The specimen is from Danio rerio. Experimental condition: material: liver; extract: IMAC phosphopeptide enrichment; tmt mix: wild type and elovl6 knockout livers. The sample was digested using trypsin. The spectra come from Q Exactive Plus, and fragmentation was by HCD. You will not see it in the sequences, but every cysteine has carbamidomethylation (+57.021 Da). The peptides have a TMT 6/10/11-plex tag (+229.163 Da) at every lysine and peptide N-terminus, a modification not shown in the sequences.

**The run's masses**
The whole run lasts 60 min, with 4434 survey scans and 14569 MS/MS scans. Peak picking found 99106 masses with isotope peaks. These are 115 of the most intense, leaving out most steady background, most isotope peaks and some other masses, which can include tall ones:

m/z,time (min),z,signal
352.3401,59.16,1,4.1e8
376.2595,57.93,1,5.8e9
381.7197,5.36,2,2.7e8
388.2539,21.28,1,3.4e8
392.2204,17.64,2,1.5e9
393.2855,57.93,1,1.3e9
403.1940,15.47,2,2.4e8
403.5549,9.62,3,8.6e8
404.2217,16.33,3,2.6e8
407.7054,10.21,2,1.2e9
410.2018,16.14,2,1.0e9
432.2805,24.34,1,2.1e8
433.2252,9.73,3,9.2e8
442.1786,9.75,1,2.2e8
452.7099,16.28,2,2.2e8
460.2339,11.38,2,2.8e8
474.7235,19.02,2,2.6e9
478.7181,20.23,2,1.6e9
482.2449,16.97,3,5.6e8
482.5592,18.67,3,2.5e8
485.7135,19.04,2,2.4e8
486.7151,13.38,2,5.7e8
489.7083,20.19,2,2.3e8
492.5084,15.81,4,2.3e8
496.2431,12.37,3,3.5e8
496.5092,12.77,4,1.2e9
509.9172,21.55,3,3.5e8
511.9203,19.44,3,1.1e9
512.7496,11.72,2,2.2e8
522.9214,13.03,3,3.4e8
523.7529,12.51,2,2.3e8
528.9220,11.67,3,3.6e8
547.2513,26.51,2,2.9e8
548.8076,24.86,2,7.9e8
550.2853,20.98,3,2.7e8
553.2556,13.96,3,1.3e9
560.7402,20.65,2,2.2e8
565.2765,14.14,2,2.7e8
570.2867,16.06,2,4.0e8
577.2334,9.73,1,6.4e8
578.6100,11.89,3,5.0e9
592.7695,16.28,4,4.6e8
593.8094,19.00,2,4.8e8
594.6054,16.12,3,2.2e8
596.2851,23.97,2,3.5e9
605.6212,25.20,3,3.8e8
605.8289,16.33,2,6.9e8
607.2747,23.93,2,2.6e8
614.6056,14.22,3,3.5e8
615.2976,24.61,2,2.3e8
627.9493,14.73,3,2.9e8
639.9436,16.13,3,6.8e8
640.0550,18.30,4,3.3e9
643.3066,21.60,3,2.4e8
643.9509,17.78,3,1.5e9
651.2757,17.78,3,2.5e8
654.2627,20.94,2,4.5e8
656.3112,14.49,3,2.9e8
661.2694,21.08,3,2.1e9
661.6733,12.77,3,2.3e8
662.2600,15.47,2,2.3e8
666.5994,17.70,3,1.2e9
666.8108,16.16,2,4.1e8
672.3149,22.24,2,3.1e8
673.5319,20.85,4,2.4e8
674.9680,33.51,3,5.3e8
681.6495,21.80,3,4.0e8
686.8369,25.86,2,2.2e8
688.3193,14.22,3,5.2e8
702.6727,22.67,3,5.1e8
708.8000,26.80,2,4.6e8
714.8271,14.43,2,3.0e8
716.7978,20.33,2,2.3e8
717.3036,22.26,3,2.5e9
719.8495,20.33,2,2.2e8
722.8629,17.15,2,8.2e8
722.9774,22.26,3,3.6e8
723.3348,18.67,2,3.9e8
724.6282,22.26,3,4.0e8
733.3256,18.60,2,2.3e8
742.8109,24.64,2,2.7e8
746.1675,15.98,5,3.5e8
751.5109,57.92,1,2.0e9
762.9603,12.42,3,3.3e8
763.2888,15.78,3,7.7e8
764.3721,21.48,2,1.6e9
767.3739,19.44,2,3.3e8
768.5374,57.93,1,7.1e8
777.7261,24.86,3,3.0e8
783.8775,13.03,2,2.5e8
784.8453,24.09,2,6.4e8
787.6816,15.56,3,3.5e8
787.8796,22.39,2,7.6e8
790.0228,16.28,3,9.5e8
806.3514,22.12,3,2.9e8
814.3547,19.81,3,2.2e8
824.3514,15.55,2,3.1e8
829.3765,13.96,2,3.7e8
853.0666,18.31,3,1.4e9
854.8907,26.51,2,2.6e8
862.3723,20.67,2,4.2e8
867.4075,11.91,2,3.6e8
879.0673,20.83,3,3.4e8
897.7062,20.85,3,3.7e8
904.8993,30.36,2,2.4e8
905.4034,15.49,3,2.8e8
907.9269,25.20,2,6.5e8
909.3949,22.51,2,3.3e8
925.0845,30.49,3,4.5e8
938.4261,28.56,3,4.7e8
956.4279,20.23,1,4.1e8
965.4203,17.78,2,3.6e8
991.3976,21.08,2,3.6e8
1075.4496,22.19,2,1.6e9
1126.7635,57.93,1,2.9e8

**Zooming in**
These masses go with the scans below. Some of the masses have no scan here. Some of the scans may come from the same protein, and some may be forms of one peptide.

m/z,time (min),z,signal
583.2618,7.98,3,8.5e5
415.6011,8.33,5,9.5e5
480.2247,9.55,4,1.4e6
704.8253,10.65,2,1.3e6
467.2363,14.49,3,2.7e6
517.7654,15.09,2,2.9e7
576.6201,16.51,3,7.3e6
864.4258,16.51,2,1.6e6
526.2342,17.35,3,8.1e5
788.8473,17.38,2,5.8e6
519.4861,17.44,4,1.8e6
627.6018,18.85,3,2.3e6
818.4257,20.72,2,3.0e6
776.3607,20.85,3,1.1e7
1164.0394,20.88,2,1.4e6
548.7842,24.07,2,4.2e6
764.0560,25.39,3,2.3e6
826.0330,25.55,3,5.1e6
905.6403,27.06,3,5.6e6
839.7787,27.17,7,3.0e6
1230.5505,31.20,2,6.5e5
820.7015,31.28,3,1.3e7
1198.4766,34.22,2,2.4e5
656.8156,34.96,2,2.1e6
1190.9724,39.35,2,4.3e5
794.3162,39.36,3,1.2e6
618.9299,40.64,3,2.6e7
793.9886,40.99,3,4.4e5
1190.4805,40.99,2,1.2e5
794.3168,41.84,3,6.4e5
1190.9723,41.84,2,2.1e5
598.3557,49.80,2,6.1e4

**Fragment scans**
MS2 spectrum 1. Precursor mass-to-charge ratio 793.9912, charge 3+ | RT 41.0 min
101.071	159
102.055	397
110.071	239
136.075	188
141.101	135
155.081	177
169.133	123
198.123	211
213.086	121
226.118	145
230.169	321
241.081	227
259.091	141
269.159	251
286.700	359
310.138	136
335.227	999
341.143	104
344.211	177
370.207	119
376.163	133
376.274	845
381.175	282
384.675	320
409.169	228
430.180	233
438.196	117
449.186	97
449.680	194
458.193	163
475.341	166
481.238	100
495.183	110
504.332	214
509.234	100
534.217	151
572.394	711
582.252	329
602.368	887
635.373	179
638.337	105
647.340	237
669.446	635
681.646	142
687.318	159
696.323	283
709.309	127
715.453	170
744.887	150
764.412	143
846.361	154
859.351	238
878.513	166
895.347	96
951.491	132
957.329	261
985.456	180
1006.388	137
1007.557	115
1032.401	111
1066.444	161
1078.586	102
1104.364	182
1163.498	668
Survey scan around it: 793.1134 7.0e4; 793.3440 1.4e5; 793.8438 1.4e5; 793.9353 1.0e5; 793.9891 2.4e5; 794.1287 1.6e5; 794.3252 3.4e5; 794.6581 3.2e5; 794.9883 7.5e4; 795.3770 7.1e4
Annotated peaks: y(2) +HI (269.159), y(3) +T (370.207), y(7) (846.361), y(9) +GY (1066.444), y(10) +P (1163.498), y(10)^2 (582.252), b(1) +N (344.211), b(6) (957.329), b(7) +M[Oxidation] (1104.364), y(4)-H2O (481.238), b(6)-H3PO4 (859.351), b(7)-H3PO4 (1006.388), internal PGYTD (534.217), immonium E (102.055), immonium H (110.071), immonium Y (136.075), whole tag (230.169)
Interpretation: NCS[Phospho]NGDM[Oxidation]LPGYTDMETHI
Posterior probability: 99%
Protein: Monocarboxylate transporter 8 (slc16a2, G8XYX6)

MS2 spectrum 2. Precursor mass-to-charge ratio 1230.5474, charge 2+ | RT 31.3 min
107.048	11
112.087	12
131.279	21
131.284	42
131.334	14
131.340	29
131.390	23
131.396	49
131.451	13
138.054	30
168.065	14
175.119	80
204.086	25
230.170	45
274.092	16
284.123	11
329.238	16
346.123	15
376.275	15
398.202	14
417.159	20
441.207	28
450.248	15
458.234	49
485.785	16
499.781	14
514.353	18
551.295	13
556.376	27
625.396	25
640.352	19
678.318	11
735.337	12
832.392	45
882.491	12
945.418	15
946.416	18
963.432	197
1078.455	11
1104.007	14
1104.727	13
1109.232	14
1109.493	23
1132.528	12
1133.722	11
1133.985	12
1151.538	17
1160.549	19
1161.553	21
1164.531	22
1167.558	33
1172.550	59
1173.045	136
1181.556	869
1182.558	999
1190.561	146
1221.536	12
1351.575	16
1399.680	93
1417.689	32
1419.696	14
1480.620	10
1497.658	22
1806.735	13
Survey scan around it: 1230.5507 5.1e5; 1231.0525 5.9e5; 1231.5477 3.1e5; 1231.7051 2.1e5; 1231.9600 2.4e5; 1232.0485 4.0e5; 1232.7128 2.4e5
Annotated peaks: y(1) +R (175.119), y(4) +PGE (458.234), y(6) +GY (678.318), y(7) +G (735.337), y(8) +P (832.392), y(9) +M (963.432), y(10) +D (1078.455), y(12) +LC (1351.575), y(13) +E (1480.620), b(1) +V (329.238), b(3) +AR (556.376), b(10) (1497.658), y(4)-NH3 (441.207), y(9)-H2O (945.418), y(16)-H3PO4 (1806.735), b(4)-H3PO4 (625.396), b(6)-H3PO4 (882.491), b(10)-H3PO4 (1399.680), prec-H3PO4^2 (1181.556), prec-H2O^2 (1221.536), internal PGE (284.123), immonium R-NH3 (112.087), whole tag (230.170)
Interpretation: VARS[Phospho]QEELCDMPGGYPGER
Posterior probability: 99%
Protein: Afadin isoform X13 (afdna, A0AC58I673)

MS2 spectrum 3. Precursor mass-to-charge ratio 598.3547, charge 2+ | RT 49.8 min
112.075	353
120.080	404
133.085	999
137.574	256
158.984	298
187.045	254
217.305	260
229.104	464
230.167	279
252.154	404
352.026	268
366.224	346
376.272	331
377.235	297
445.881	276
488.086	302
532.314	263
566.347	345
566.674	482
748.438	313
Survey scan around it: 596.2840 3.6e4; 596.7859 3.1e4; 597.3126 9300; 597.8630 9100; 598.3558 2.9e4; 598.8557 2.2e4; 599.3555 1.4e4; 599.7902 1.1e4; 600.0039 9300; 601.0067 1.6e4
Annotated peaks: nothing assigned
Interpretation: unknown

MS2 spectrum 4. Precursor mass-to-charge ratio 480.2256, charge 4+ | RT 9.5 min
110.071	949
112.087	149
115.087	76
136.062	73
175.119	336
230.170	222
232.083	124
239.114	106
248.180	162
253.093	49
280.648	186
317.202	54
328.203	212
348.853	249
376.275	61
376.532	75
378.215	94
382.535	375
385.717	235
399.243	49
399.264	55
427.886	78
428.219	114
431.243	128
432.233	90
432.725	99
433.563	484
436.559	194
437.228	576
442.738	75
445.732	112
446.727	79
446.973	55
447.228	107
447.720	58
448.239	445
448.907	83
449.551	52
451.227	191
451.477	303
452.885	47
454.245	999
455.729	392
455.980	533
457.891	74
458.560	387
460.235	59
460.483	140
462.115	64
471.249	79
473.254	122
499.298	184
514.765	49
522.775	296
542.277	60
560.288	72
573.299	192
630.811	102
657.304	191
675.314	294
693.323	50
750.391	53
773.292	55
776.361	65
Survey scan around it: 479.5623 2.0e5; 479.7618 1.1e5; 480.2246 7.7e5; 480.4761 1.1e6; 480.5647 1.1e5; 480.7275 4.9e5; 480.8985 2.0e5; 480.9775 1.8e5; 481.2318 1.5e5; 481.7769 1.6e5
Annotated peaks: y(1) +R (175.119), y(4) +PLN (499.298), y(5)^2 +R (328.203), y(6)^2 +D (385.717), y(7)^2 +H (454.245), y(8)^2 +H (522.775), y(8)^3 (348.853), y(9)^2 +T (573.299), y(9)^3 (382.535), y(10)^2 +D (630.811), b(1) +S (317.202), b(5) (773.292), y(7)-NH3^2 (445.732), b(3)-H3PO4 (473.254), b(4)-H3PO4 (560.288), b(5)-H3PO4 (675.314), b(6)-H3PO4 (776.361), prec-H3PO4^4 (455.729), internal TH (239.114), internal HD (253.093), immonium H (110.071), immonium R-NH3 (112.087), whole tag (230.170), prec-H3PO4^4 M+1 (455.980)
Interpretation: SSS[Phospho]SDTHHDRPLNR
Posterior probability: 40%
Not ruled out: SS[Phospho]SSDTHHDRPLNR (prob. 40%); SSSS[Phospho]DTHHDRPLNR (prob. 15%)
The doubt is over which residue is modified.
Protein: FERM domain-containing protein 4B isoform X2 (frmd4bb, A0A8M3AV01)

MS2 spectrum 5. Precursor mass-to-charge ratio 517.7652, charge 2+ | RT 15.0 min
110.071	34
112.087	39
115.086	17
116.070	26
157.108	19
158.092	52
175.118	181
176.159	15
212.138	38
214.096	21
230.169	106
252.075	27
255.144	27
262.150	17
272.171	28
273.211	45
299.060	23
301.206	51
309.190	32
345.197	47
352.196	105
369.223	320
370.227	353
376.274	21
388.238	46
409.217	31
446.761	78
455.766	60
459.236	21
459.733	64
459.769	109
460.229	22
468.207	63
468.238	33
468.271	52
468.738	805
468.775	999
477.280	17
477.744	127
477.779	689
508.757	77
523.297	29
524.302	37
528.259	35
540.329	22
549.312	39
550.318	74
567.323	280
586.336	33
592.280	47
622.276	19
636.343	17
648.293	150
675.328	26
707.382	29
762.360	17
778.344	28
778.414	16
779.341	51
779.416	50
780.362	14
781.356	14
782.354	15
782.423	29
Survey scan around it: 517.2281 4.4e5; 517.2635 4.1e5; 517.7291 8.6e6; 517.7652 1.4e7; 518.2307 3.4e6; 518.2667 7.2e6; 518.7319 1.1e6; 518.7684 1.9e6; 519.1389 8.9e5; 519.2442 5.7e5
Annotated peaks: y(1) +R (175.118), y(2) +P (272.171), y(3) +P (369.223), y(5) +PT (567.323), b(1) +A (301.206), b(2) +S[Phospho] (468.207), y(1)-H2O (157.108), y(1)-NH3 (158.092), y(2)-NH3 (255.144), y(3)-NH3 (352.196), y(5)-H2O (549.312), y(6)-H3PO4 (636.343), b(2)-H3PO4 (370.227), b(4)-H2O (648.293), a(1) (273.211), prec-H3PO4^2 (468.775), prec-H2O^2 (508.757), immonium R-NH3 (112.087), whole tag (230.169)
Interpretation: AS[Phospho]PTPPR
Posterior probability: 98%
Protein: E3 ubiquitin-protein ligase (itcha, U6C7X6)

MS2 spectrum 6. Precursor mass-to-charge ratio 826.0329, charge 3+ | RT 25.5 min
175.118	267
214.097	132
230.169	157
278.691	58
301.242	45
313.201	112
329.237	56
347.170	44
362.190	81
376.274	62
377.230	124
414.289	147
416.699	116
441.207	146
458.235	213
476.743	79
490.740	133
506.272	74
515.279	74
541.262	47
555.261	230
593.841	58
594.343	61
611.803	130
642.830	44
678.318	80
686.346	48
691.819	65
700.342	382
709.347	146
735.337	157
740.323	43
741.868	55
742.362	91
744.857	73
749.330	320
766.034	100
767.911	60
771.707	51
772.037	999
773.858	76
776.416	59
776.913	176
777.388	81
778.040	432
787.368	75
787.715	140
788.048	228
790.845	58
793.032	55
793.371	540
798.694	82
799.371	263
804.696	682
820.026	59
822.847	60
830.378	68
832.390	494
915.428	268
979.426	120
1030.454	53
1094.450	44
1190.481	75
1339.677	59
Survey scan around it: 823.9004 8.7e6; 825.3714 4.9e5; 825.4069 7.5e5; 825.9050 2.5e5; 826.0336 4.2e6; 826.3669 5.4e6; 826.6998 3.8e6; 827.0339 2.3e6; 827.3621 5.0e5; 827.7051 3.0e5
Against scan 2, the neutral mass is about 16.00 Da heavier. The peaks in common include scan 2's b(1), y(1), y(4), y(6), y(7) and y(8). Shifted by that mass: that scan's y(9) to 979.426, y(10) to 1094.450.
Annotated peaks: y(1) +R (175.118), y(4) +PGE (458.235), y(6) +GY (678.318), y(7) +G (735.337), y(8) +P (832.390), y(8)^2 (416.699), y(9) +M[Oxidation] (979.426), y(10) +D (1094.450), b(1) +V (329.237), b(3)^2 +AR (278.691), b(4)^2 +S[Phospho] (362.190), b(6)^2 +QE (490.740), b(7)^2 +E (555.261), b(8)^2 +L (611.803), b(9)^2 +C (691.819), b(10)^2 +D (749.330), b(11)^2 +M[Oxidation] (822.847), y(4)-NH3 (441.207), y(9)-CH4SO (915.428), y(10)-CH4SO (1030.454), y(11)-CH4SO (1190.481), b(4)-H3PO4^2 (313.201), b(5)-H3PO4^2 (377.230), b(7)-H3PO4^2 (506.272), b(9)-H3PO4^2 (642.830), b(10)-H3PO4^2 (700.342), b(10)-H2O^2 (740.323), b(11)-H3PO4^2 (773.858), a(1) (301.242), prec-H3PO4^3 (793.371), prec-CH4SO^3 (804.696), prec-H2O^3 (820.026), whole tag (230.169)
Interpretation: VARS[Phospho]QEELCDM[Oxidation]PGGYPGER
Posterior probability: 99%
Protein: Afadin isoform X13 (afdna, A0AC58I673)

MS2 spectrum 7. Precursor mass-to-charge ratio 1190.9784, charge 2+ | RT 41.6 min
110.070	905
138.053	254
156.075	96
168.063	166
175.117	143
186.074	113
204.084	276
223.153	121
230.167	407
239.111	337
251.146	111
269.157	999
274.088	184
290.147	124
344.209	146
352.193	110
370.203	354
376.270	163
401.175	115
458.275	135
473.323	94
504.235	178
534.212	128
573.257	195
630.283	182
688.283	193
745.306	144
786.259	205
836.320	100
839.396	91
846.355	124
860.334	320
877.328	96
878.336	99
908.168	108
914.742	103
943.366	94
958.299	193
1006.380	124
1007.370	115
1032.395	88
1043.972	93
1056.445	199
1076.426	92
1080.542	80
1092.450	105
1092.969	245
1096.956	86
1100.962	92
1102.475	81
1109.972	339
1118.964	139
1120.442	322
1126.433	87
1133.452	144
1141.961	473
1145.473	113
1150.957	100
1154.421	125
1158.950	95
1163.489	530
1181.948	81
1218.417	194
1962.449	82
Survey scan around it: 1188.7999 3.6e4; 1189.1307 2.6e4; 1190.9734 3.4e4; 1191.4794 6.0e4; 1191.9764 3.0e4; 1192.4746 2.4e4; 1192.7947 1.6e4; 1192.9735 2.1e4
Compared with scan 1, the neutral mass is about 0.99 Da heavier. Shared peaks include that scan's b(1), y(2), y(3), y(7) and y(10). Moved by the same mass: scan 1's b(6) to 958.299.
Annotated peaks: y(2) +HI (269.157), y(3) +T (370.203), y(5) +ME (630.283), y(6) +D (745.306), y(7) +T (846.355), y(10) +PGY (1163.489), b(1) +N (344.209), b(2) +C (504.235), b(4) +S[Phospho]N[Deamidated] (786.259), b(6) +GD (958.299), b(8) +M[Oxidation]L (1218.417), y(2)-H2O (251.146), y(3)-H2O (352.193), y(10)-H2O (1145.473), b(3)-H3PO4 (573.257), b(4)-H3PO4 (688.283), b(6)-H3PO4 (860.334), b(7)-H3PO4 (1007.370), b(8)-H3PO4 (1120.442), b(8)-CH4SO (1154.421), b(17)-H3PO4^2 (1076.426), prec-H3PO4^2 (1141.961), prec-CH4SO^2 (1158.950), prec-H2O^2 (1181.948), internal TH (239.111), internal PGYTD (534.212), immonium H (110.070), whole tag (230.167)
Interpretation: NCS[Phospho]N[Deamidated]GDM[Oxidation]LPGYTDMETHI
Posterior probability: 90%
Protein: Monocarboxylate transporter 8 (slc16a2, G8XYX6)

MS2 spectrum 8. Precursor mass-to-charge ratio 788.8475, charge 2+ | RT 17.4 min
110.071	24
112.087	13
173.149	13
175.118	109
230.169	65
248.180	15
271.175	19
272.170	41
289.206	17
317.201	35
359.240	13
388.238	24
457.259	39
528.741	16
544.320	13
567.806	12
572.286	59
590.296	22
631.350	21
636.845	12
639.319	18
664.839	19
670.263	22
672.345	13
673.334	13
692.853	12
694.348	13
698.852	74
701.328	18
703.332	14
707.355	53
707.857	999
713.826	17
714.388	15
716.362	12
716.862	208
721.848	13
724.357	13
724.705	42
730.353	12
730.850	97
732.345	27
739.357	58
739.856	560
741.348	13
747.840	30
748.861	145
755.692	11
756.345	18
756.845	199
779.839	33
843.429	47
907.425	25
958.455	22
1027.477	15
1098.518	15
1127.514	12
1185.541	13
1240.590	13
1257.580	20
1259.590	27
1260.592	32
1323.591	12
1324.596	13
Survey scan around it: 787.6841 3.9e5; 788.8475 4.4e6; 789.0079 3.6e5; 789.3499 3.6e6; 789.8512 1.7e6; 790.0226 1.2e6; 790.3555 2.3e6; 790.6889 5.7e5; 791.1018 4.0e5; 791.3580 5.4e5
Annotated peaks: y(1) +R (175.118), y(3) +AI (359.240), y(5) +NA (544.320), y(6) +S (631.350), y(8) +EM[Oxidation] (907.425), b(1) +S (317.201), b(2) +A (388.238), b(4) +S[Phospho]D (670.263), y(2)-NH3 (271.175), y(7)-CH4SO (714.388), y(8)-CH4SO (843.429), y(9)-CH4SO (958.455), b(3)-H3PO4 (457.259), b(4)-H3PO4 (572.286), b(5)-H3PO4 (701.328), a(1) (289.206), prec-H3PO4^2 (739.856), prec-CH4SO^2 (756.845), prec-H2O^2 (779.839), immonium R-NH3 (112.087), whole tag (230.169)
Interpretation: SAS[Phospho]DEM[Oxidation]SNAAIR
Posterior probability: 99%
Protein: Zinc finger CCCH domain-containing protein 14 (zc3h14, Q5TYQ8)

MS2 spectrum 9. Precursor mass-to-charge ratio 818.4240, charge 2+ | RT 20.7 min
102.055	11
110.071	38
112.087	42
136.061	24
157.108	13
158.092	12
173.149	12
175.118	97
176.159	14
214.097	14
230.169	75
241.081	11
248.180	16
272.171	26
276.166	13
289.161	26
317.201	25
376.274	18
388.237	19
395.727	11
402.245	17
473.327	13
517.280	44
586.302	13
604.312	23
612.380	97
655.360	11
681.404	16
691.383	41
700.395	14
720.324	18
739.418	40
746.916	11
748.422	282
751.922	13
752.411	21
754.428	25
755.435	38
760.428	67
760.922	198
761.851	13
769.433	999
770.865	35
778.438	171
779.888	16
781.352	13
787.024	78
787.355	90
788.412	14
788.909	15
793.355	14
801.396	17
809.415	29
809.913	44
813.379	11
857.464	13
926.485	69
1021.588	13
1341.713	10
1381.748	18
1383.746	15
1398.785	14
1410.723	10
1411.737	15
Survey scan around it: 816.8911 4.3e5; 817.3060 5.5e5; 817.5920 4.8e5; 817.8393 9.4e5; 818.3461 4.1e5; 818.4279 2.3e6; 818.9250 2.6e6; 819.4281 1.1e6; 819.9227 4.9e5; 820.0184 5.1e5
Annotated peaks: y(1) +R (175.118), y(2) +N (289.161), y(3) +L (402.245), y(5) +PL (612.380), b(1) +S (317.201), b(2) +A (388.237), b(3) +E (517.280), b(4) +S (604.312), b(6) +PR (857.464), y(1)-H2O (157.108), y(1)-NH3 (158.092), y(6)-H3PO4 (681.404), y(9)-H3PO4 (1021.588), b(4)-H2O (586.302), b(7)-H3PO4 (926.485), prec-H3PO4^2 (769.433), prec-H2O^2 (809.415), prec-NH3^2 (809.913), immonium E (102.055), immonium R-NH3 (112.087), whole tag (230.169)
Interpretation: SAESPRS[Phospho]PLLNR
Posterior probability: 99%
Protein: non-specific serine/threonine protein kinase (mast3a, A0A8M9PPY9)

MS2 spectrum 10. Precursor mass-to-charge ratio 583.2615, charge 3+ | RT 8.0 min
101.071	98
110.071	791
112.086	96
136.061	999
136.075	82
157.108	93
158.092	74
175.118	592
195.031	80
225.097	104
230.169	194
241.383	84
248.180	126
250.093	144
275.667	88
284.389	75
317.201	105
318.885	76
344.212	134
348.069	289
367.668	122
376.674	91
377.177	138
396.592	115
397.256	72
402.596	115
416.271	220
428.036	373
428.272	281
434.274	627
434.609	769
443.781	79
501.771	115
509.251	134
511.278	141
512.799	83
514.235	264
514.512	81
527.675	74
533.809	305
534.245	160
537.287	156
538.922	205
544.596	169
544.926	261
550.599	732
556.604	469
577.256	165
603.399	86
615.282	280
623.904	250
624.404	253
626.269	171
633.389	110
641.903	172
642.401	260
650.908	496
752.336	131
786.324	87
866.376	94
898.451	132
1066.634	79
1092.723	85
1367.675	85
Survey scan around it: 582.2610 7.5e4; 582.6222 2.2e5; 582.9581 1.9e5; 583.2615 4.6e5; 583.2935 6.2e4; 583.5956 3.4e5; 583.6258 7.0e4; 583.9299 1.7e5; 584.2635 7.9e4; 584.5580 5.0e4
Annotated peaks: y(1) +R (175.118), y(3) +SD (377.177), y(4) +H (514.235), y(5) +T (615.282), y(6) +H (752.336), y(6)^2 (376.674), y(7) +N (866.376), b(1) +S (317.201), b(4) +S[Phospho]AA (626.269), y(1)-H2O (157.108), y(1)-NH3 (158.092), y(6)-H2O^2 (367.668), b(8)-H3PO4 (898.451), prec-H3PO4^3 (550.599), prec-H2O^3 (577.256), immonium Q (101.071), immonium H (110.071), immonium R-NH3 (112.086), whole tag (230.169)
Interpretation: SS[Phospho]AAAGQNHTHSDR
Posterior probability: 95%
Protein: ADP-ribosylation factor GTPase-activating protein 1 isoform X1 (arfgap1, A0AC58GP77)

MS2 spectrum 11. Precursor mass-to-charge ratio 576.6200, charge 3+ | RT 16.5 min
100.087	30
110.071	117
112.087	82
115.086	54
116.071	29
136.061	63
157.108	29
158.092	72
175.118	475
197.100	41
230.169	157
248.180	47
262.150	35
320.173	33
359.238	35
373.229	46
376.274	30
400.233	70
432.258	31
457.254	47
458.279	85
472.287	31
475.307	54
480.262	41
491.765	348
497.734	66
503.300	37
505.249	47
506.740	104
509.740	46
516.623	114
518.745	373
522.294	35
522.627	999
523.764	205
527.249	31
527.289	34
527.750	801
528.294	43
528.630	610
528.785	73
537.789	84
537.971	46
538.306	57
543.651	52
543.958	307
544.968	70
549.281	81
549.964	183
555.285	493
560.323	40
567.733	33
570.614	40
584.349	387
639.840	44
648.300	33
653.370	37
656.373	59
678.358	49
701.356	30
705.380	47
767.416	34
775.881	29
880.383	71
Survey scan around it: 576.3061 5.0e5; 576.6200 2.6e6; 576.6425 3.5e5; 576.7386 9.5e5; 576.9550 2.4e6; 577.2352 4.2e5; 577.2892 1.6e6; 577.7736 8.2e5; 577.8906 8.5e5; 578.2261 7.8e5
Annotated peaks: y(1) +R (175.118), y(3) +AL (359.238), y(5) +PQ (584.349), b(3) +SSV (503.300), b(4) +G (560.323), y(1)-H2O (157.108), y(1)-NH3 (158.092), y(6)-H3PO4 (653.370), y(7)-H3PO4 (767.416), b(8)-H3PO4^2 (523.764), a(3) (475.307), prec-H3PO4^3 (543.958), prec-CH4SO^3 (555.285), prec-H2O^3 (570.614), immonium R-NH3 (112.087), whole tag (230.169)
Interpretation: SSVGM[Oxidation]RNS[Phospho]PQALR
Posterior probability: 99%
Protein: non-specific serine/threonine protein kinase (taok1a, X1WGA8)

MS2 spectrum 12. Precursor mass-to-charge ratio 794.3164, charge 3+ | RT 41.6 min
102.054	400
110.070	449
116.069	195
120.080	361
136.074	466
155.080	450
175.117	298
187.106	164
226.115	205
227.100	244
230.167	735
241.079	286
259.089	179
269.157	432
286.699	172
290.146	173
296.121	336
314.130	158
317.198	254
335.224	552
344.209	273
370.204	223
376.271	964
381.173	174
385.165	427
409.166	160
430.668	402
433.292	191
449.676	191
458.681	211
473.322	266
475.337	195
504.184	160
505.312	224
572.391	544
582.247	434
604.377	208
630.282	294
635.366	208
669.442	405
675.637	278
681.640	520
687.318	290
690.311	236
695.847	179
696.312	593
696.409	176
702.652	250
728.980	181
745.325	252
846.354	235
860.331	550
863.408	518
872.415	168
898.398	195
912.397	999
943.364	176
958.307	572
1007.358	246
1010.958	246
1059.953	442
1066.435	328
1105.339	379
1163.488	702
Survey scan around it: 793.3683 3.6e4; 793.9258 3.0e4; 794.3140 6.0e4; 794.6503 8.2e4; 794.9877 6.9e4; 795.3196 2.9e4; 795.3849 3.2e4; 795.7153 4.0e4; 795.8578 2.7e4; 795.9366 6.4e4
The same neutral mass as scan 7, in a different charge state and at about the same time. Shared peaks include that scan's b(1), b(6), y(2), y(3), y(5), y(7) and y(10).
Annotated peaks: y(2) +HI (269.157), y(3) +T (370.204), y(5) +ME (630.282), y(7) +TD (846.354), y(9) +GY (1066.435), y(10) +P (1163.488), y(10)^2 (582.247), b(1) +N (344.209), b(6) (958.307), b(7) +M[Oxidation] (1105.339), b(6)-H3PO4 (860.331), b(7)-H3PO4 (1007.358), immonium E (102.054), immonium H (110.070), immonium Y (136.074), whole tag (230.167)
Interpretation: NCS[Phospho]N[Deamidated]GDM[Oxidation]LPGYTDMETHI
Posterior probability: 90%
Protein: Monocarboxylate transporter 8 (slc16a2, G8XYX6)

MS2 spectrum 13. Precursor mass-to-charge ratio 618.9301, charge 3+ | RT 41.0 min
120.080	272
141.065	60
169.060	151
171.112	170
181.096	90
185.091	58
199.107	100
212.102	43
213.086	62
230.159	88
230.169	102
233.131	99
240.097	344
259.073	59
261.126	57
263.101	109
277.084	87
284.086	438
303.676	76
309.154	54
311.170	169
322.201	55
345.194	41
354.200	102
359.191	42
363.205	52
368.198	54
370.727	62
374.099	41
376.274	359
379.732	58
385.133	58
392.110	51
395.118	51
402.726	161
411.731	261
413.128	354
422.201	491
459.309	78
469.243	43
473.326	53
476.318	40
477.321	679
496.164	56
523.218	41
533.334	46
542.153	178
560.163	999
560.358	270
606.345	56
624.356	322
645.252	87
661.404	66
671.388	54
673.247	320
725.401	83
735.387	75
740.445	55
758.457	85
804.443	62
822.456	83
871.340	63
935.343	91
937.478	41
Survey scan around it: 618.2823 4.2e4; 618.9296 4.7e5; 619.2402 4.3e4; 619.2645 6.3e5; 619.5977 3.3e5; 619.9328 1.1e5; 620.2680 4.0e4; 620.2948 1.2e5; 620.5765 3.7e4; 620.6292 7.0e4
Annotated peaks: nothing assigned
Interpretation: not identified

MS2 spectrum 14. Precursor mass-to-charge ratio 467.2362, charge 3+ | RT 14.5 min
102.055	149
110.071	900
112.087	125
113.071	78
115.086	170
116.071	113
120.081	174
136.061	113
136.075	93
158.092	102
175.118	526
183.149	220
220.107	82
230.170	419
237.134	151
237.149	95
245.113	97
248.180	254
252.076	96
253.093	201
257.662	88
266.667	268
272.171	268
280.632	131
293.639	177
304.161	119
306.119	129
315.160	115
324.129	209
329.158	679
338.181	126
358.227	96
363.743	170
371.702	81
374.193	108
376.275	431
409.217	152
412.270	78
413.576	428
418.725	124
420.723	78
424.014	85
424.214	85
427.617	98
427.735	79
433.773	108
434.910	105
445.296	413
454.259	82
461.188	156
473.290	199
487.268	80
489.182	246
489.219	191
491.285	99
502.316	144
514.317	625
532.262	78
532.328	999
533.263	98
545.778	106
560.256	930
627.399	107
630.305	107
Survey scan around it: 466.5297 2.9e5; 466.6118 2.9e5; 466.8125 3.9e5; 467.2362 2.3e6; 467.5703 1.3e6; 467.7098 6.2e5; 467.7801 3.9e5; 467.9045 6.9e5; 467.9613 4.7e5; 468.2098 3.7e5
Annotated peaks: nothing assigned
Interpretation: none found

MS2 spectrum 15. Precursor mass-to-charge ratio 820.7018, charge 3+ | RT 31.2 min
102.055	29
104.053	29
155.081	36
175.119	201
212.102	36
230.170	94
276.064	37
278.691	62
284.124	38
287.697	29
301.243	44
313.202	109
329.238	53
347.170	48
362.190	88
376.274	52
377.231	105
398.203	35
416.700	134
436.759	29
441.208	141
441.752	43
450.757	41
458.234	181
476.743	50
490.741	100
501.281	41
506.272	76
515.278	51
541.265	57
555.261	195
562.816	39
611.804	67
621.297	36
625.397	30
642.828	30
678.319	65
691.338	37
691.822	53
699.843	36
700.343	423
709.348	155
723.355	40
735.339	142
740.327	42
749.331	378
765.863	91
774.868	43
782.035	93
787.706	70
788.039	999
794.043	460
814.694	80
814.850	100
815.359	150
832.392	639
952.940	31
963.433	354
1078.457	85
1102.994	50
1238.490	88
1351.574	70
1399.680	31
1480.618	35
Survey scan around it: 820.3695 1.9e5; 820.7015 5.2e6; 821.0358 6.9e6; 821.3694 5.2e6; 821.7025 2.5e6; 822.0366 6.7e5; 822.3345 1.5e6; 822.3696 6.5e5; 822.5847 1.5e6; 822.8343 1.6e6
The same neutral mass as scan 2, at another charge and at about the same time. Shared peaks include that scan's y(4), y(6), y(7), y(8), y(9), y(10), y(12) and y(13).
Annotated peaks: y(1) +R (175.119), y(4) +PGE (458.234), y(5) +Y (621.297), y(6) +G (678.319), y(7) +G (735.339), y(8) +P (832.392), y(8)^2 (416.700), y(9) +M (963.433), y(10) +D (1078.457), y(11) +C (1238.490), y(12) +L (1351.574), y(13) +E (1480.618), b(1) +V (329.238), b(3)^2 +AR (278.691), b(4)^2 +S[Phospho] (362.190), b(6)^2 +QE (490.741), b(7)^2 +E (555.261), b(8)^2 +L (611.804), b(9)^2 +C (691.822), b(10)^2 +D (749.331), b(11)^2 +M (814.850), y(4)-NH3 (441.208), y(8)-NH3 (815.359), b(4)-H3PO4 (625.397), b(4)-H3PO4^2 (313.202), b(5)-H3PO4^2 (377.231), b(6)-H3PO4^2 (441.752), b(7)-H3PO4^2 (506.272), b(8)-H3PO4^2 (562.816), b(9)-H3PO4^2 (642.828), b(10)-H3PO4 (1399.680), b(10)-H3PO4^2 (700.343), b(10)-H2O^2 (740.327), b(11)-H3PO4^2 (765.863), b(15)-H3PO4^2 (952.940), a(1) (301.243), prec-H3PO4^3 (788.039), prec-H2O^3 (814.694), internal PG (155.081), internal PGG (212.102), internal CD (276.064), internal PGE (284.124), immonium E (102.055), immonium M (104.053), whole tag (230.170)
Interpretation: VARS[Phospho]QEELCDMPGGYPGER
Posterior probability: 99%
Protein: Afadin isoform X13 (afdna, A0AC58I673)

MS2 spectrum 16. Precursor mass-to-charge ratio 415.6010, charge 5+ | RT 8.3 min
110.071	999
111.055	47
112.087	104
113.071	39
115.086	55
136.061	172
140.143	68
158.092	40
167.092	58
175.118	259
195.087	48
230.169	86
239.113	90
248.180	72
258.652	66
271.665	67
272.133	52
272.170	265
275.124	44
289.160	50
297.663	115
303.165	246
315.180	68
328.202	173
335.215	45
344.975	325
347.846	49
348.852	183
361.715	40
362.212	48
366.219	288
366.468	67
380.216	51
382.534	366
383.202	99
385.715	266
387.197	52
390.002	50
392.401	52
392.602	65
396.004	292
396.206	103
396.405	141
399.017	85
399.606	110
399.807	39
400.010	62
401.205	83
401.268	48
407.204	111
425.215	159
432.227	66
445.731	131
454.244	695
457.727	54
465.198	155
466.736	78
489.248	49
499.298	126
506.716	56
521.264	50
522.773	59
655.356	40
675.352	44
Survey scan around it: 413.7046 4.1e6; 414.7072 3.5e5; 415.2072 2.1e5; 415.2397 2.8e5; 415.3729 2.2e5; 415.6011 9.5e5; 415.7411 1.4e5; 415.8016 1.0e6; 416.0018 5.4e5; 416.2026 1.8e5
Annotated peaks: y(1) +R (175.118), y(2) +N (289.160), y(4) +PL (499.298), y(5)^2 +R (328.202), y(6)^2 +D (385.715), y(7)^2 +H (454.244), y(7)^3 (303.165), y(8)^2 +H (522.773), y(8)^3 (348.852), y(9)^3 +T (382.534), b(6)^2 (465.198), y(1)-NH3 (158.092), y(2)-NH3 (272.133), y(7)-NH3^2 (445.731), b(3)-H3PO4^2 (271.665), b(4)-H3PO4^2 (315.180), b(7)-H3PO4^2 (466.736), b(7)-H2O^2 (506.716), prec-H3PO4^5 (396.004), internal TH (239.113), internal HH (275.124), immonium H (110.071), immonium R-NH3 (112.087), whole tag (230.169), prec-H3PO4^5 M+1 (396.206), prec-H3PO4^5 M+2 (396.405)
Interpretation: RSS[Phospho]SSDTHHDRPLNR
Posterior probability: 40%
Not ruled out: RS[Phospho]SSSDTHHDRPLNR (prob. 35%); RSSS[Phospho]SDTHHDRPLNR (prob. 15%)
The doubt is over which residue is modified.
Protein: FERM domain-containing protein 4B isoform X2 (frmd4bb, A0A8M3AV01)

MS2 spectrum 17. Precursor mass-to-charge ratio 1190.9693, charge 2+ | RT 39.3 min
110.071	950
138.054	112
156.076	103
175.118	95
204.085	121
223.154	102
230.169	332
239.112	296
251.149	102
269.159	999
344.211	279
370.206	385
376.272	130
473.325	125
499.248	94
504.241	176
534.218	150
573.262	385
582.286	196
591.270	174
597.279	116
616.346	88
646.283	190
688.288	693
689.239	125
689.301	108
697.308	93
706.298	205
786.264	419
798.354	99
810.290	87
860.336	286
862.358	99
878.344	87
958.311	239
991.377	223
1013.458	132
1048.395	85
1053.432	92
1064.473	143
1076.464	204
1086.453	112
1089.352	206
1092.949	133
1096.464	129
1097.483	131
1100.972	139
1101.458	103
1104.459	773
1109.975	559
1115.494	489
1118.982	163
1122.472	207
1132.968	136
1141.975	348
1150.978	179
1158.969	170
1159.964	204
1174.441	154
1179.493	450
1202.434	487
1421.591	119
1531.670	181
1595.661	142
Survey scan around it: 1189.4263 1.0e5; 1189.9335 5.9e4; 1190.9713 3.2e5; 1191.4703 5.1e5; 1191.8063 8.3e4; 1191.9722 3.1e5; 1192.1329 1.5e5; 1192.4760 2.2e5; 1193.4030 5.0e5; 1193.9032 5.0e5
Same neutral mass as scan 12, in a different charge state, but 2 min earlier. A modification may sit on another residue here, which would move the fragments between the two sites. The peaks in common include that scan's b(1), b(6), y(2) and y(3).
Annotated peaks: y(2) +HI (269.159), y(3) +T (370.206), y(4) +E (499.248), y(5) +M[Oxidation] (646.283), y(7) +TD (862.358), y(10) +PGY (1179.493), y(14) (1595.661), b(1) +N (344.211), b(2) +C (504.241), b(4) +S[Phospho]N[Deamidated] (786.264), b(6) +GD (958.311), b(7) +M (1089.352), b(8) +L (1202.434), y(2)-H2O (251.149), y(5)-CH4SO (582.286), y(6)-CH4SO (697.308), y(7)-CH4SO (798.354), y(10)-CH4SO (1115.494), y(14)-CH4SO (1531.670), b(3)-H3PO4 (573.262), b(4)-H3PO4 (688.288), b(6)-H3PO4 (860.336), b(7)-H3PO4 (991.377), b(8)-H3PO4 (1104.459), b(11)-H3PO4 (1421.591), a(8) (1174.441), prec-H3PO4^2 (1141.975), prec-CH4SO^2 (1158.969), internal TH (239.112), internal PGYTD (534.218), immonium H (110.071), whole tag (230.169)
Interpretation: NCS[Phospho]N[Deamidated]GDMLPGYTDM[Oxidation]ETHI
Posterior probability: 90%
Protein: Monocarboxylate transporter 8 (slc16a2, G8XYX6)

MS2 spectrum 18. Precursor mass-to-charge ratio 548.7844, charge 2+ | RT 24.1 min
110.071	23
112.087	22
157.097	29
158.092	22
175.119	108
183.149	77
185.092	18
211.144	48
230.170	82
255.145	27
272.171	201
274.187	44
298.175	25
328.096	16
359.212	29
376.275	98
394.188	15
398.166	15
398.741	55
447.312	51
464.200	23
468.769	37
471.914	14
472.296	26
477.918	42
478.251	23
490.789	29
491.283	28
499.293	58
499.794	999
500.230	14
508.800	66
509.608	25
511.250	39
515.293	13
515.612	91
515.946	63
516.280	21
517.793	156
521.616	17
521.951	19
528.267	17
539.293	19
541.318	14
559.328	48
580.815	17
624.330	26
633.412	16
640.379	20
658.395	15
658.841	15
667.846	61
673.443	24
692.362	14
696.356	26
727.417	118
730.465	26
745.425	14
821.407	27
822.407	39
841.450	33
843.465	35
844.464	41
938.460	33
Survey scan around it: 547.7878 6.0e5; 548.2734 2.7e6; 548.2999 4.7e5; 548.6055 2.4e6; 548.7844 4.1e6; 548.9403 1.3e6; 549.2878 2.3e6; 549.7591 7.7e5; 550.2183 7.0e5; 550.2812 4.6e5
Annotated peaks: y(1) +R (175.119), y(2) +P (272.171), b(1) +E (359.212), b(2) +L (472.296), b(3) +S (559.328), b(4) +V (658.395), y(1)-NH3 (158.092), y(2)-NH3 (255.145), b(3)-H2O (541.318), b(5)-H3PO4 (727.417), prec-H3PO4^2 (499.794), immonium R-NH3 (112.087), whole tag (230.170)
Interpretation: ELSVS[Phospho]PR
Posterior probability: 85%
Protein: PDZ and LIM domain protein 2 (pdlim2, A0A8M3AVD9)

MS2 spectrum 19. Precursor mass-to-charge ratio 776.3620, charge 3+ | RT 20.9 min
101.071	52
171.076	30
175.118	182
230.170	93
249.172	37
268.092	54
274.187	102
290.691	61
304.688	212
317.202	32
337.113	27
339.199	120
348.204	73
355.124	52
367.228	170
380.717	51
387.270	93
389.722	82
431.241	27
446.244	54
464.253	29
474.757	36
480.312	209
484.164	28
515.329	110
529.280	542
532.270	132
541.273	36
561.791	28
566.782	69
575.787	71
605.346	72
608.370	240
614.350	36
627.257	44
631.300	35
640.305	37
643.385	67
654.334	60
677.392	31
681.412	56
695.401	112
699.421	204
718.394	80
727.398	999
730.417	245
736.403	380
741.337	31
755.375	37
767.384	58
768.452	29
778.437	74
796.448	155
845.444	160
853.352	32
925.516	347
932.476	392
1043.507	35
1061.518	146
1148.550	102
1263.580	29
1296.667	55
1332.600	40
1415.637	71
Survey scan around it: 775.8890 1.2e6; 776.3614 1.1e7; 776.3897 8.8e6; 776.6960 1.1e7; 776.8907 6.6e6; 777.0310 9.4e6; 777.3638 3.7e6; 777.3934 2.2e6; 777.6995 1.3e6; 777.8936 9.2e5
Annotated peaks: y(1) +R (175.118), y(2) +V (274.187), y(3) +I (387.270), y(4) +Q (515.329), y(5) +Q (643.385), y(6) +S (730.417), y(7) +D (845.444), y(8) +S (932.476), y(9) +E (1061.518), y(10) +S (1148.550), y(11) +D (1263.580), b(1) +H (367.228), b(2) +I (480.312), b(3) +Q (608.370), b(3)^2 (304.688), b(4) +S (695.401), b(4)^2 (348.204), b(5) +T (796.448), y(9)-H2O (1043.507), y(12)-H3PO4 (1332.600), b(4)-H2O (677.392), b(4)-H2O^2 (339.199), b(5)-H2O (778.437), b(5)-H2O^2 (389.722), b(8)-H3PO4^2 (541.273), a(5) (768.452), immonium Q (101.071), whole tag (230.170)
Interpretation: HIQSTTS[Phospho]DSESDSQQIVR
Posterior probability: 85%
Not ruled out: HIQST[Phospho]TSDSESDSQQIVR (prob. 10%); HIQSTT[Phospho]SDSESDSQQIVR (prob. 5%)
The doubt is over which residue is modified.
Protein: Telomere-associated protein RIF1 (rif1, Q1MSY2)

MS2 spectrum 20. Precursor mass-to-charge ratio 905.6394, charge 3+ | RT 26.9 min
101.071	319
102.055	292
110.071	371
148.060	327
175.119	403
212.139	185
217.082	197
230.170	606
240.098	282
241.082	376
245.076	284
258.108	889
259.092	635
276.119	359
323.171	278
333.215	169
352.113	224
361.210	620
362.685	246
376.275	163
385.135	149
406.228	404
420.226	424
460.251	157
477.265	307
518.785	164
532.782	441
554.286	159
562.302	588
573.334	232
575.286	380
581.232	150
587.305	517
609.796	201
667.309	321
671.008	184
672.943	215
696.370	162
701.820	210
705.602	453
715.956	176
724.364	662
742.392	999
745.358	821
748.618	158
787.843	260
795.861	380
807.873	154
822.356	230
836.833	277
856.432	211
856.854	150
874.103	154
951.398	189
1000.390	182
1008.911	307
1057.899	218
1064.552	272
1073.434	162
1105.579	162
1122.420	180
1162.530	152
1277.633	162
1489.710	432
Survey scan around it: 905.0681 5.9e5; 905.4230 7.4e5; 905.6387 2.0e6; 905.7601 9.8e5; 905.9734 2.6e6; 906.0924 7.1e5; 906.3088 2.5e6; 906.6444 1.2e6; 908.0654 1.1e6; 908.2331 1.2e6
Annotated peaks: y(1) +E (148.060), y(2) +Q (276.119), b(1) +M (361.210), b(3) +PE (587.305), b(4) +H (724.364), b(4)^2 (362.685), b(8)^2 (575.286), y(2)-H2O (258.108), y(2)-NH3 (259.092), b(9)-H3PO4^2 (609.796), b(10)-H3PO4^2 (667.309), b(13)-H3PO4^2 (836.833), a(1) (333.215), a(4) (696.370), immonium Q (101.071), immonium E (102.055), immonium H (110.071), whole tag (230.170)
Interpretation: MPEHPGRDS[Phospho]DS[Phospho]GDS[Phospho]EEDEQE
Posterior probability: 90%
Protein: RNA helicase aquarius (aqr, B1H1M2)

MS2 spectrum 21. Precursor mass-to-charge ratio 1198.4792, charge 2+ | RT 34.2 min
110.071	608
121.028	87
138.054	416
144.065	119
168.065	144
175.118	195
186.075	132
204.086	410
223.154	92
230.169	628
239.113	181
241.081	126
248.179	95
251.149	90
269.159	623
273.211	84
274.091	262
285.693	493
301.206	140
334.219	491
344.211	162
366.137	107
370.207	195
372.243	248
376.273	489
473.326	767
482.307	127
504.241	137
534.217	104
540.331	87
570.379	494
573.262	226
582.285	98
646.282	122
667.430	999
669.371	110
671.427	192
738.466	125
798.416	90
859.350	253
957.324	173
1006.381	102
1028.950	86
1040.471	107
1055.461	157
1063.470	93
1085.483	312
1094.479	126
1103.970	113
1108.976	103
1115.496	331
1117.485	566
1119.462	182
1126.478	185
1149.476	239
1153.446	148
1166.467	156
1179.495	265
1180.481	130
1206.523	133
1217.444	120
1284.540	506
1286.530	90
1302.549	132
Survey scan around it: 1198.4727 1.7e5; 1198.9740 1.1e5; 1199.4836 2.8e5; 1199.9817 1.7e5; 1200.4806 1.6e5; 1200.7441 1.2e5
Against scan 1, the neutral mass is about 15.99 Da heavier. The peaks in common include scan 1's b(1), b(6), y(2) and y(3). Shifted by that mass: scan 1's y(10) to 1179.495.
Annotated peaks: y(2) +HI (269.159), y(3) +T (370.207), y(5) +M[Oxidation]E (646.282), y(10) (1179.495), b(1) +N (344.211), b(2) +C (504.241), b(6) (957.324), b(8) +M[Oxidation]L (1217.444), y(2)-H2O (251.149), y(5)-CH4SO (582.285), y(10)-CH4SO (1115.496), b(3)-H3PO4 (573.262), b(6)-H3PO4 (859.350), b(7)-H3PO4 (1006.381), b(8)-H3PO4 (1119.462), b(8)-CH4SO (1153.446), prec-H3PO4^2 (1149.476), prec-CH4SO^2 (1166.467), internal PGYTD (534.217), immonium H (110.071), whole tag (230.169)
Interpretation: NCS[Phospho]NGDM[Oxidation]LPGYTDM[Oxidation]ETHI
Posterior probability: 99%
Protein: Monocarboxylate transporter 8 (slc16a2, G8XYX6)

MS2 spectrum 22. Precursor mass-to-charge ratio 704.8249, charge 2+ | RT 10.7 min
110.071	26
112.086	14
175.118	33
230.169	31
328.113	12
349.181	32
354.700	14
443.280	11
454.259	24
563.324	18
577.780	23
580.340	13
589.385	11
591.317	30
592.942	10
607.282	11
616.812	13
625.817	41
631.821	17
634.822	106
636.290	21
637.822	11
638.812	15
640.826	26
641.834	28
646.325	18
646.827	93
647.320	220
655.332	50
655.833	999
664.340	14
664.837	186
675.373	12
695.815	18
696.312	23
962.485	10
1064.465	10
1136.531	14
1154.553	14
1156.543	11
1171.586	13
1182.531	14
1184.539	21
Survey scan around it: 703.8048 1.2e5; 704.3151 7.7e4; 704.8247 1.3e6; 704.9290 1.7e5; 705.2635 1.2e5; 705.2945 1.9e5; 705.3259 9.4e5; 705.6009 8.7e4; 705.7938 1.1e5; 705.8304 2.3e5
Annotated peaks: y(1) +R (175.118), y(3) +SS (349.181), y(6) +SAE (636.290), b(4)-H3PO4 (675.373), b(7)-H3PO4 (962.485), b(9)-H3PO4 (1136.531), prec-H3PO4^2 (655.833), prec-H2O^2 (695.815), prec-NH3^2 (696.312), immonium R-NH3 (112.086), whole tag (230.169)
Interpretation: GYRS[Phospho]SAESSR
Posterior probability: 85%
Protein: Zinc finger CCCH domain-containing protein 14 (zc3h14, Q5TYQ8)

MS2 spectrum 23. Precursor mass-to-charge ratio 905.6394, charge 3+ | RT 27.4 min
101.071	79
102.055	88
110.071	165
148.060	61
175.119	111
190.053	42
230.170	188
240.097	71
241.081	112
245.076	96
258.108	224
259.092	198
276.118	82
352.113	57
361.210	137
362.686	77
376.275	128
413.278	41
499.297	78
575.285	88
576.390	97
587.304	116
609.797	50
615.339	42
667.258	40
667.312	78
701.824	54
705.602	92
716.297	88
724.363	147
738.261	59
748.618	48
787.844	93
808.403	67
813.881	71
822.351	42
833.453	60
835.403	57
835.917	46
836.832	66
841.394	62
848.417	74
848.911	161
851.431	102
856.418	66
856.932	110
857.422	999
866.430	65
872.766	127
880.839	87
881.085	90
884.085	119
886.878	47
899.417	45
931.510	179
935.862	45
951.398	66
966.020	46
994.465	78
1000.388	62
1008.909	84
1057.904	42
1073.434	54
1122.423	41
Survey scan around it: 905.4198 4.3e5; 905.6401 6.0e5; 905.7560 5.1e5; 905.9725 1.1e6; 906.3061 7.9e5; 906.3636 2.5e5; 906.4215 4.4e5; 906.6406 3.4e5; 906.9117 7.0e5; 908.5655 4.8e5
Same precursor as scan 20. The peaks in common include scan 20's b(1), b(3), b(4), b(4)^2, b(8)^2, y(1) and y(2).
Annotated peaks: y(1) +E (148.060), y(2) +Q (276.118), b(1) +M (361.210), b(3) +PE (587.304), b(4) +H (724.363), b(4)^2 (362.686), b(8)^2 (575.285), b(10)^2 +S[Phospho]D (716.297), y(2)-H2O (258.108), y(2)-NH3 (259.092), b(9)-H3PO4^2 (609.797), b(10)-H3PO4^2 (667.312), b(13)-H3PO4^2 (836.832), immonium Q (101.071), immonium E (102.055), immonium H (110.071), whole tag (230.170)
Interpretation: MPEHPGRDS[Phospho]DS[Phospho]GDS[Phospho]EEDEQE
Posterior probability: 90%
Protein: RNA helicase aquarius (aqr, B1H1M2)

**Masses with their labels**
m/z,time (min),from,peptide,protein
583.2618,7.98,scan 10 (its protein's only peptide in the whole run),SS[Phospho]AAAGQNHTHSDR,arfgap1 (rests on one peptide)
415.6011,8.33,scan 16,RSS[Phospho]SSDTHHDRPLNR (site uncertain),frmd4bb
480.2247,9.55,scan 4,SSS[Phospho]SDTHHDRPLNR (site uncertain),frmd4bb
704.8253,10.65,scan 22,GYRS[Phospho]SAESSR,zc3h14
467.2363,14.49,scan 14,unassigned,-
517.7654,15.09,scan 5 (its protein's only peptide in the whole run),AS[Phospho]PTPPR,itcha (rests on one peptide)
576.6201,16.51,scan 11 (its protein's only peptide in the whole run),SSVGM[Oxidation]RNS[Phospho]PQALR,taok1a (rests on one peptide)
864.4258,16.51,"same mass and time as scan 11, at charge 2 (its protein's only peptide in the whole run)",SSVGM[Oxidation]RNS[Phospho]PQALR,taok1a (rests on one peptide)
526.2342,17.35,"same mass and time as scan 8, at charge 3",SAS[Phospho]DEM[Oxidation]SNAAIR,zc3h14
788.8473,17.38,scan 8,SAS[Phospho]DEM[Oxidation]SNAAIR,zc3h14
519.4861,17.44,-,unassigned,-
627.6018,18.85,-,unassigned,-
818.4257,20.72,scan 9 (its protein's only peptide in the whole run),SAESPRS[Phospho]PLLNR,mast3a (rests on one peptide)
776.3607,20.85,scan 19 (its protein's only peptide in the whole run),HIQSTTS[Phospho]DSESDSQQIVR (site uncertain),rif1 (rests on one peptide)
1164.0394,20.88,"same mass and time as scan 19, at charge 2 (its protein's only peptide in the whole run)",HIQSTTS[Phospho]DSESDSQQIVR (site uncertain),rif1 (rests on one peptide)
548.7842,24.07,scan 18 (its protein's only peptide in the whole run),ELSVS[Phospho]PR,pdlim2 (rests on one peptide)
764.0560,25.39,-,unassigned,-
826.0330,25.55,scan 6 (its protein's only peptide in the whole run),VARS[Phospho]QEELCDM[Oxidation]PGGYPGER,afdna (rests on one peptide)
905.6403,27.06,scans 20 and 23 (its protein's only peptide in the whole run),MPEHPGRDS[Phospho]DS[Phospho]GDS[Phospho]EEDEQE,aqr (rests on one peptide)
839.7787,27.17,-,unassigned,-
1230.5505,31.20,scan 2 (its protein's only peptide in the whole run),VARS[Phospho]QEELCDMPGGYPGER,afdna (rests on one peptide)
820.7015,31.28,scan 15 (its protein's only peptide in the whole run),VARS[Phospho]QEELCDMPGGYPGER,afdna (rests on one peptide)
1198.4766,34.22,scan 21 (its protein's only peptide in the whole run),NCS[Phospho]NGDM[Oxidation]LPGYTDM[Oxidation]ETHI,slc16a2 (rests on one peptide)
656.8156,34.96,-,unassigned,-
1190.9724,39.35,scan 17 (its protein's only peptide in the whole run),NCS[Phospho]N[Deamidated]GDMLPGYTDM[Oxidation]ETHI,slc16a2 (rests on one peptide)
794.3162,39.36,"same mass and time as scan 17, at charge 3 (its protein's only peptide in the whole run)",NCS[Phospho]N[Deamidated]GDMLPGYTDM[Oxidation]ETHI,slc16a2 (rests on one peptide)
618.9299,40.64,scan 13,unassigned,-
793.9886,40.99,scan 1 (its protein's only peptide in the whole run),NCS[Phospho]NGDM[Oxidation]LPGYTDMETHI,slc16a2 (rests on one peptide)
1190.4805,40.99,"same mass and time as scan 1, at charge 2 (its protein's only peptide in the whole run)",NCS[Phospho]NGDM[Oxidation]LPGYTDMETHI,slc16a2 (rests on one peptide)
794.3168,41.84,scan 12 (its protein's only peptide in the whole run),NCS[Phospho]N[Deamidated]GDM[Oxidation]LPGYTDMETHI,slc16a2 (rests on one peptide)
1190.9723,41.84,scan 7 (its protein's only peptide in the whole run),NCS[Phospho]N[Deamidated]GDM[Oxidation]LPGYTDMETHI,slc16a2 (rests on one peptide)
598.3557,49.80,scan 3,unassigned,-

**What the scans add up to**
- Scans 4 and 16: 2 peptides of FERM domain-containing protein 4B isoform X2 (frmd4bb, A0A8M3AV01). These scans cover residues 650-664 of its 1053 residues.
- Scans 8 and 22: 2 peptides of Zinc finger CCCH domain-containing protein 14 (zc3h14, Q5TYQ8). These scans cover residues 225-234 and 336-347 of its 669 residues.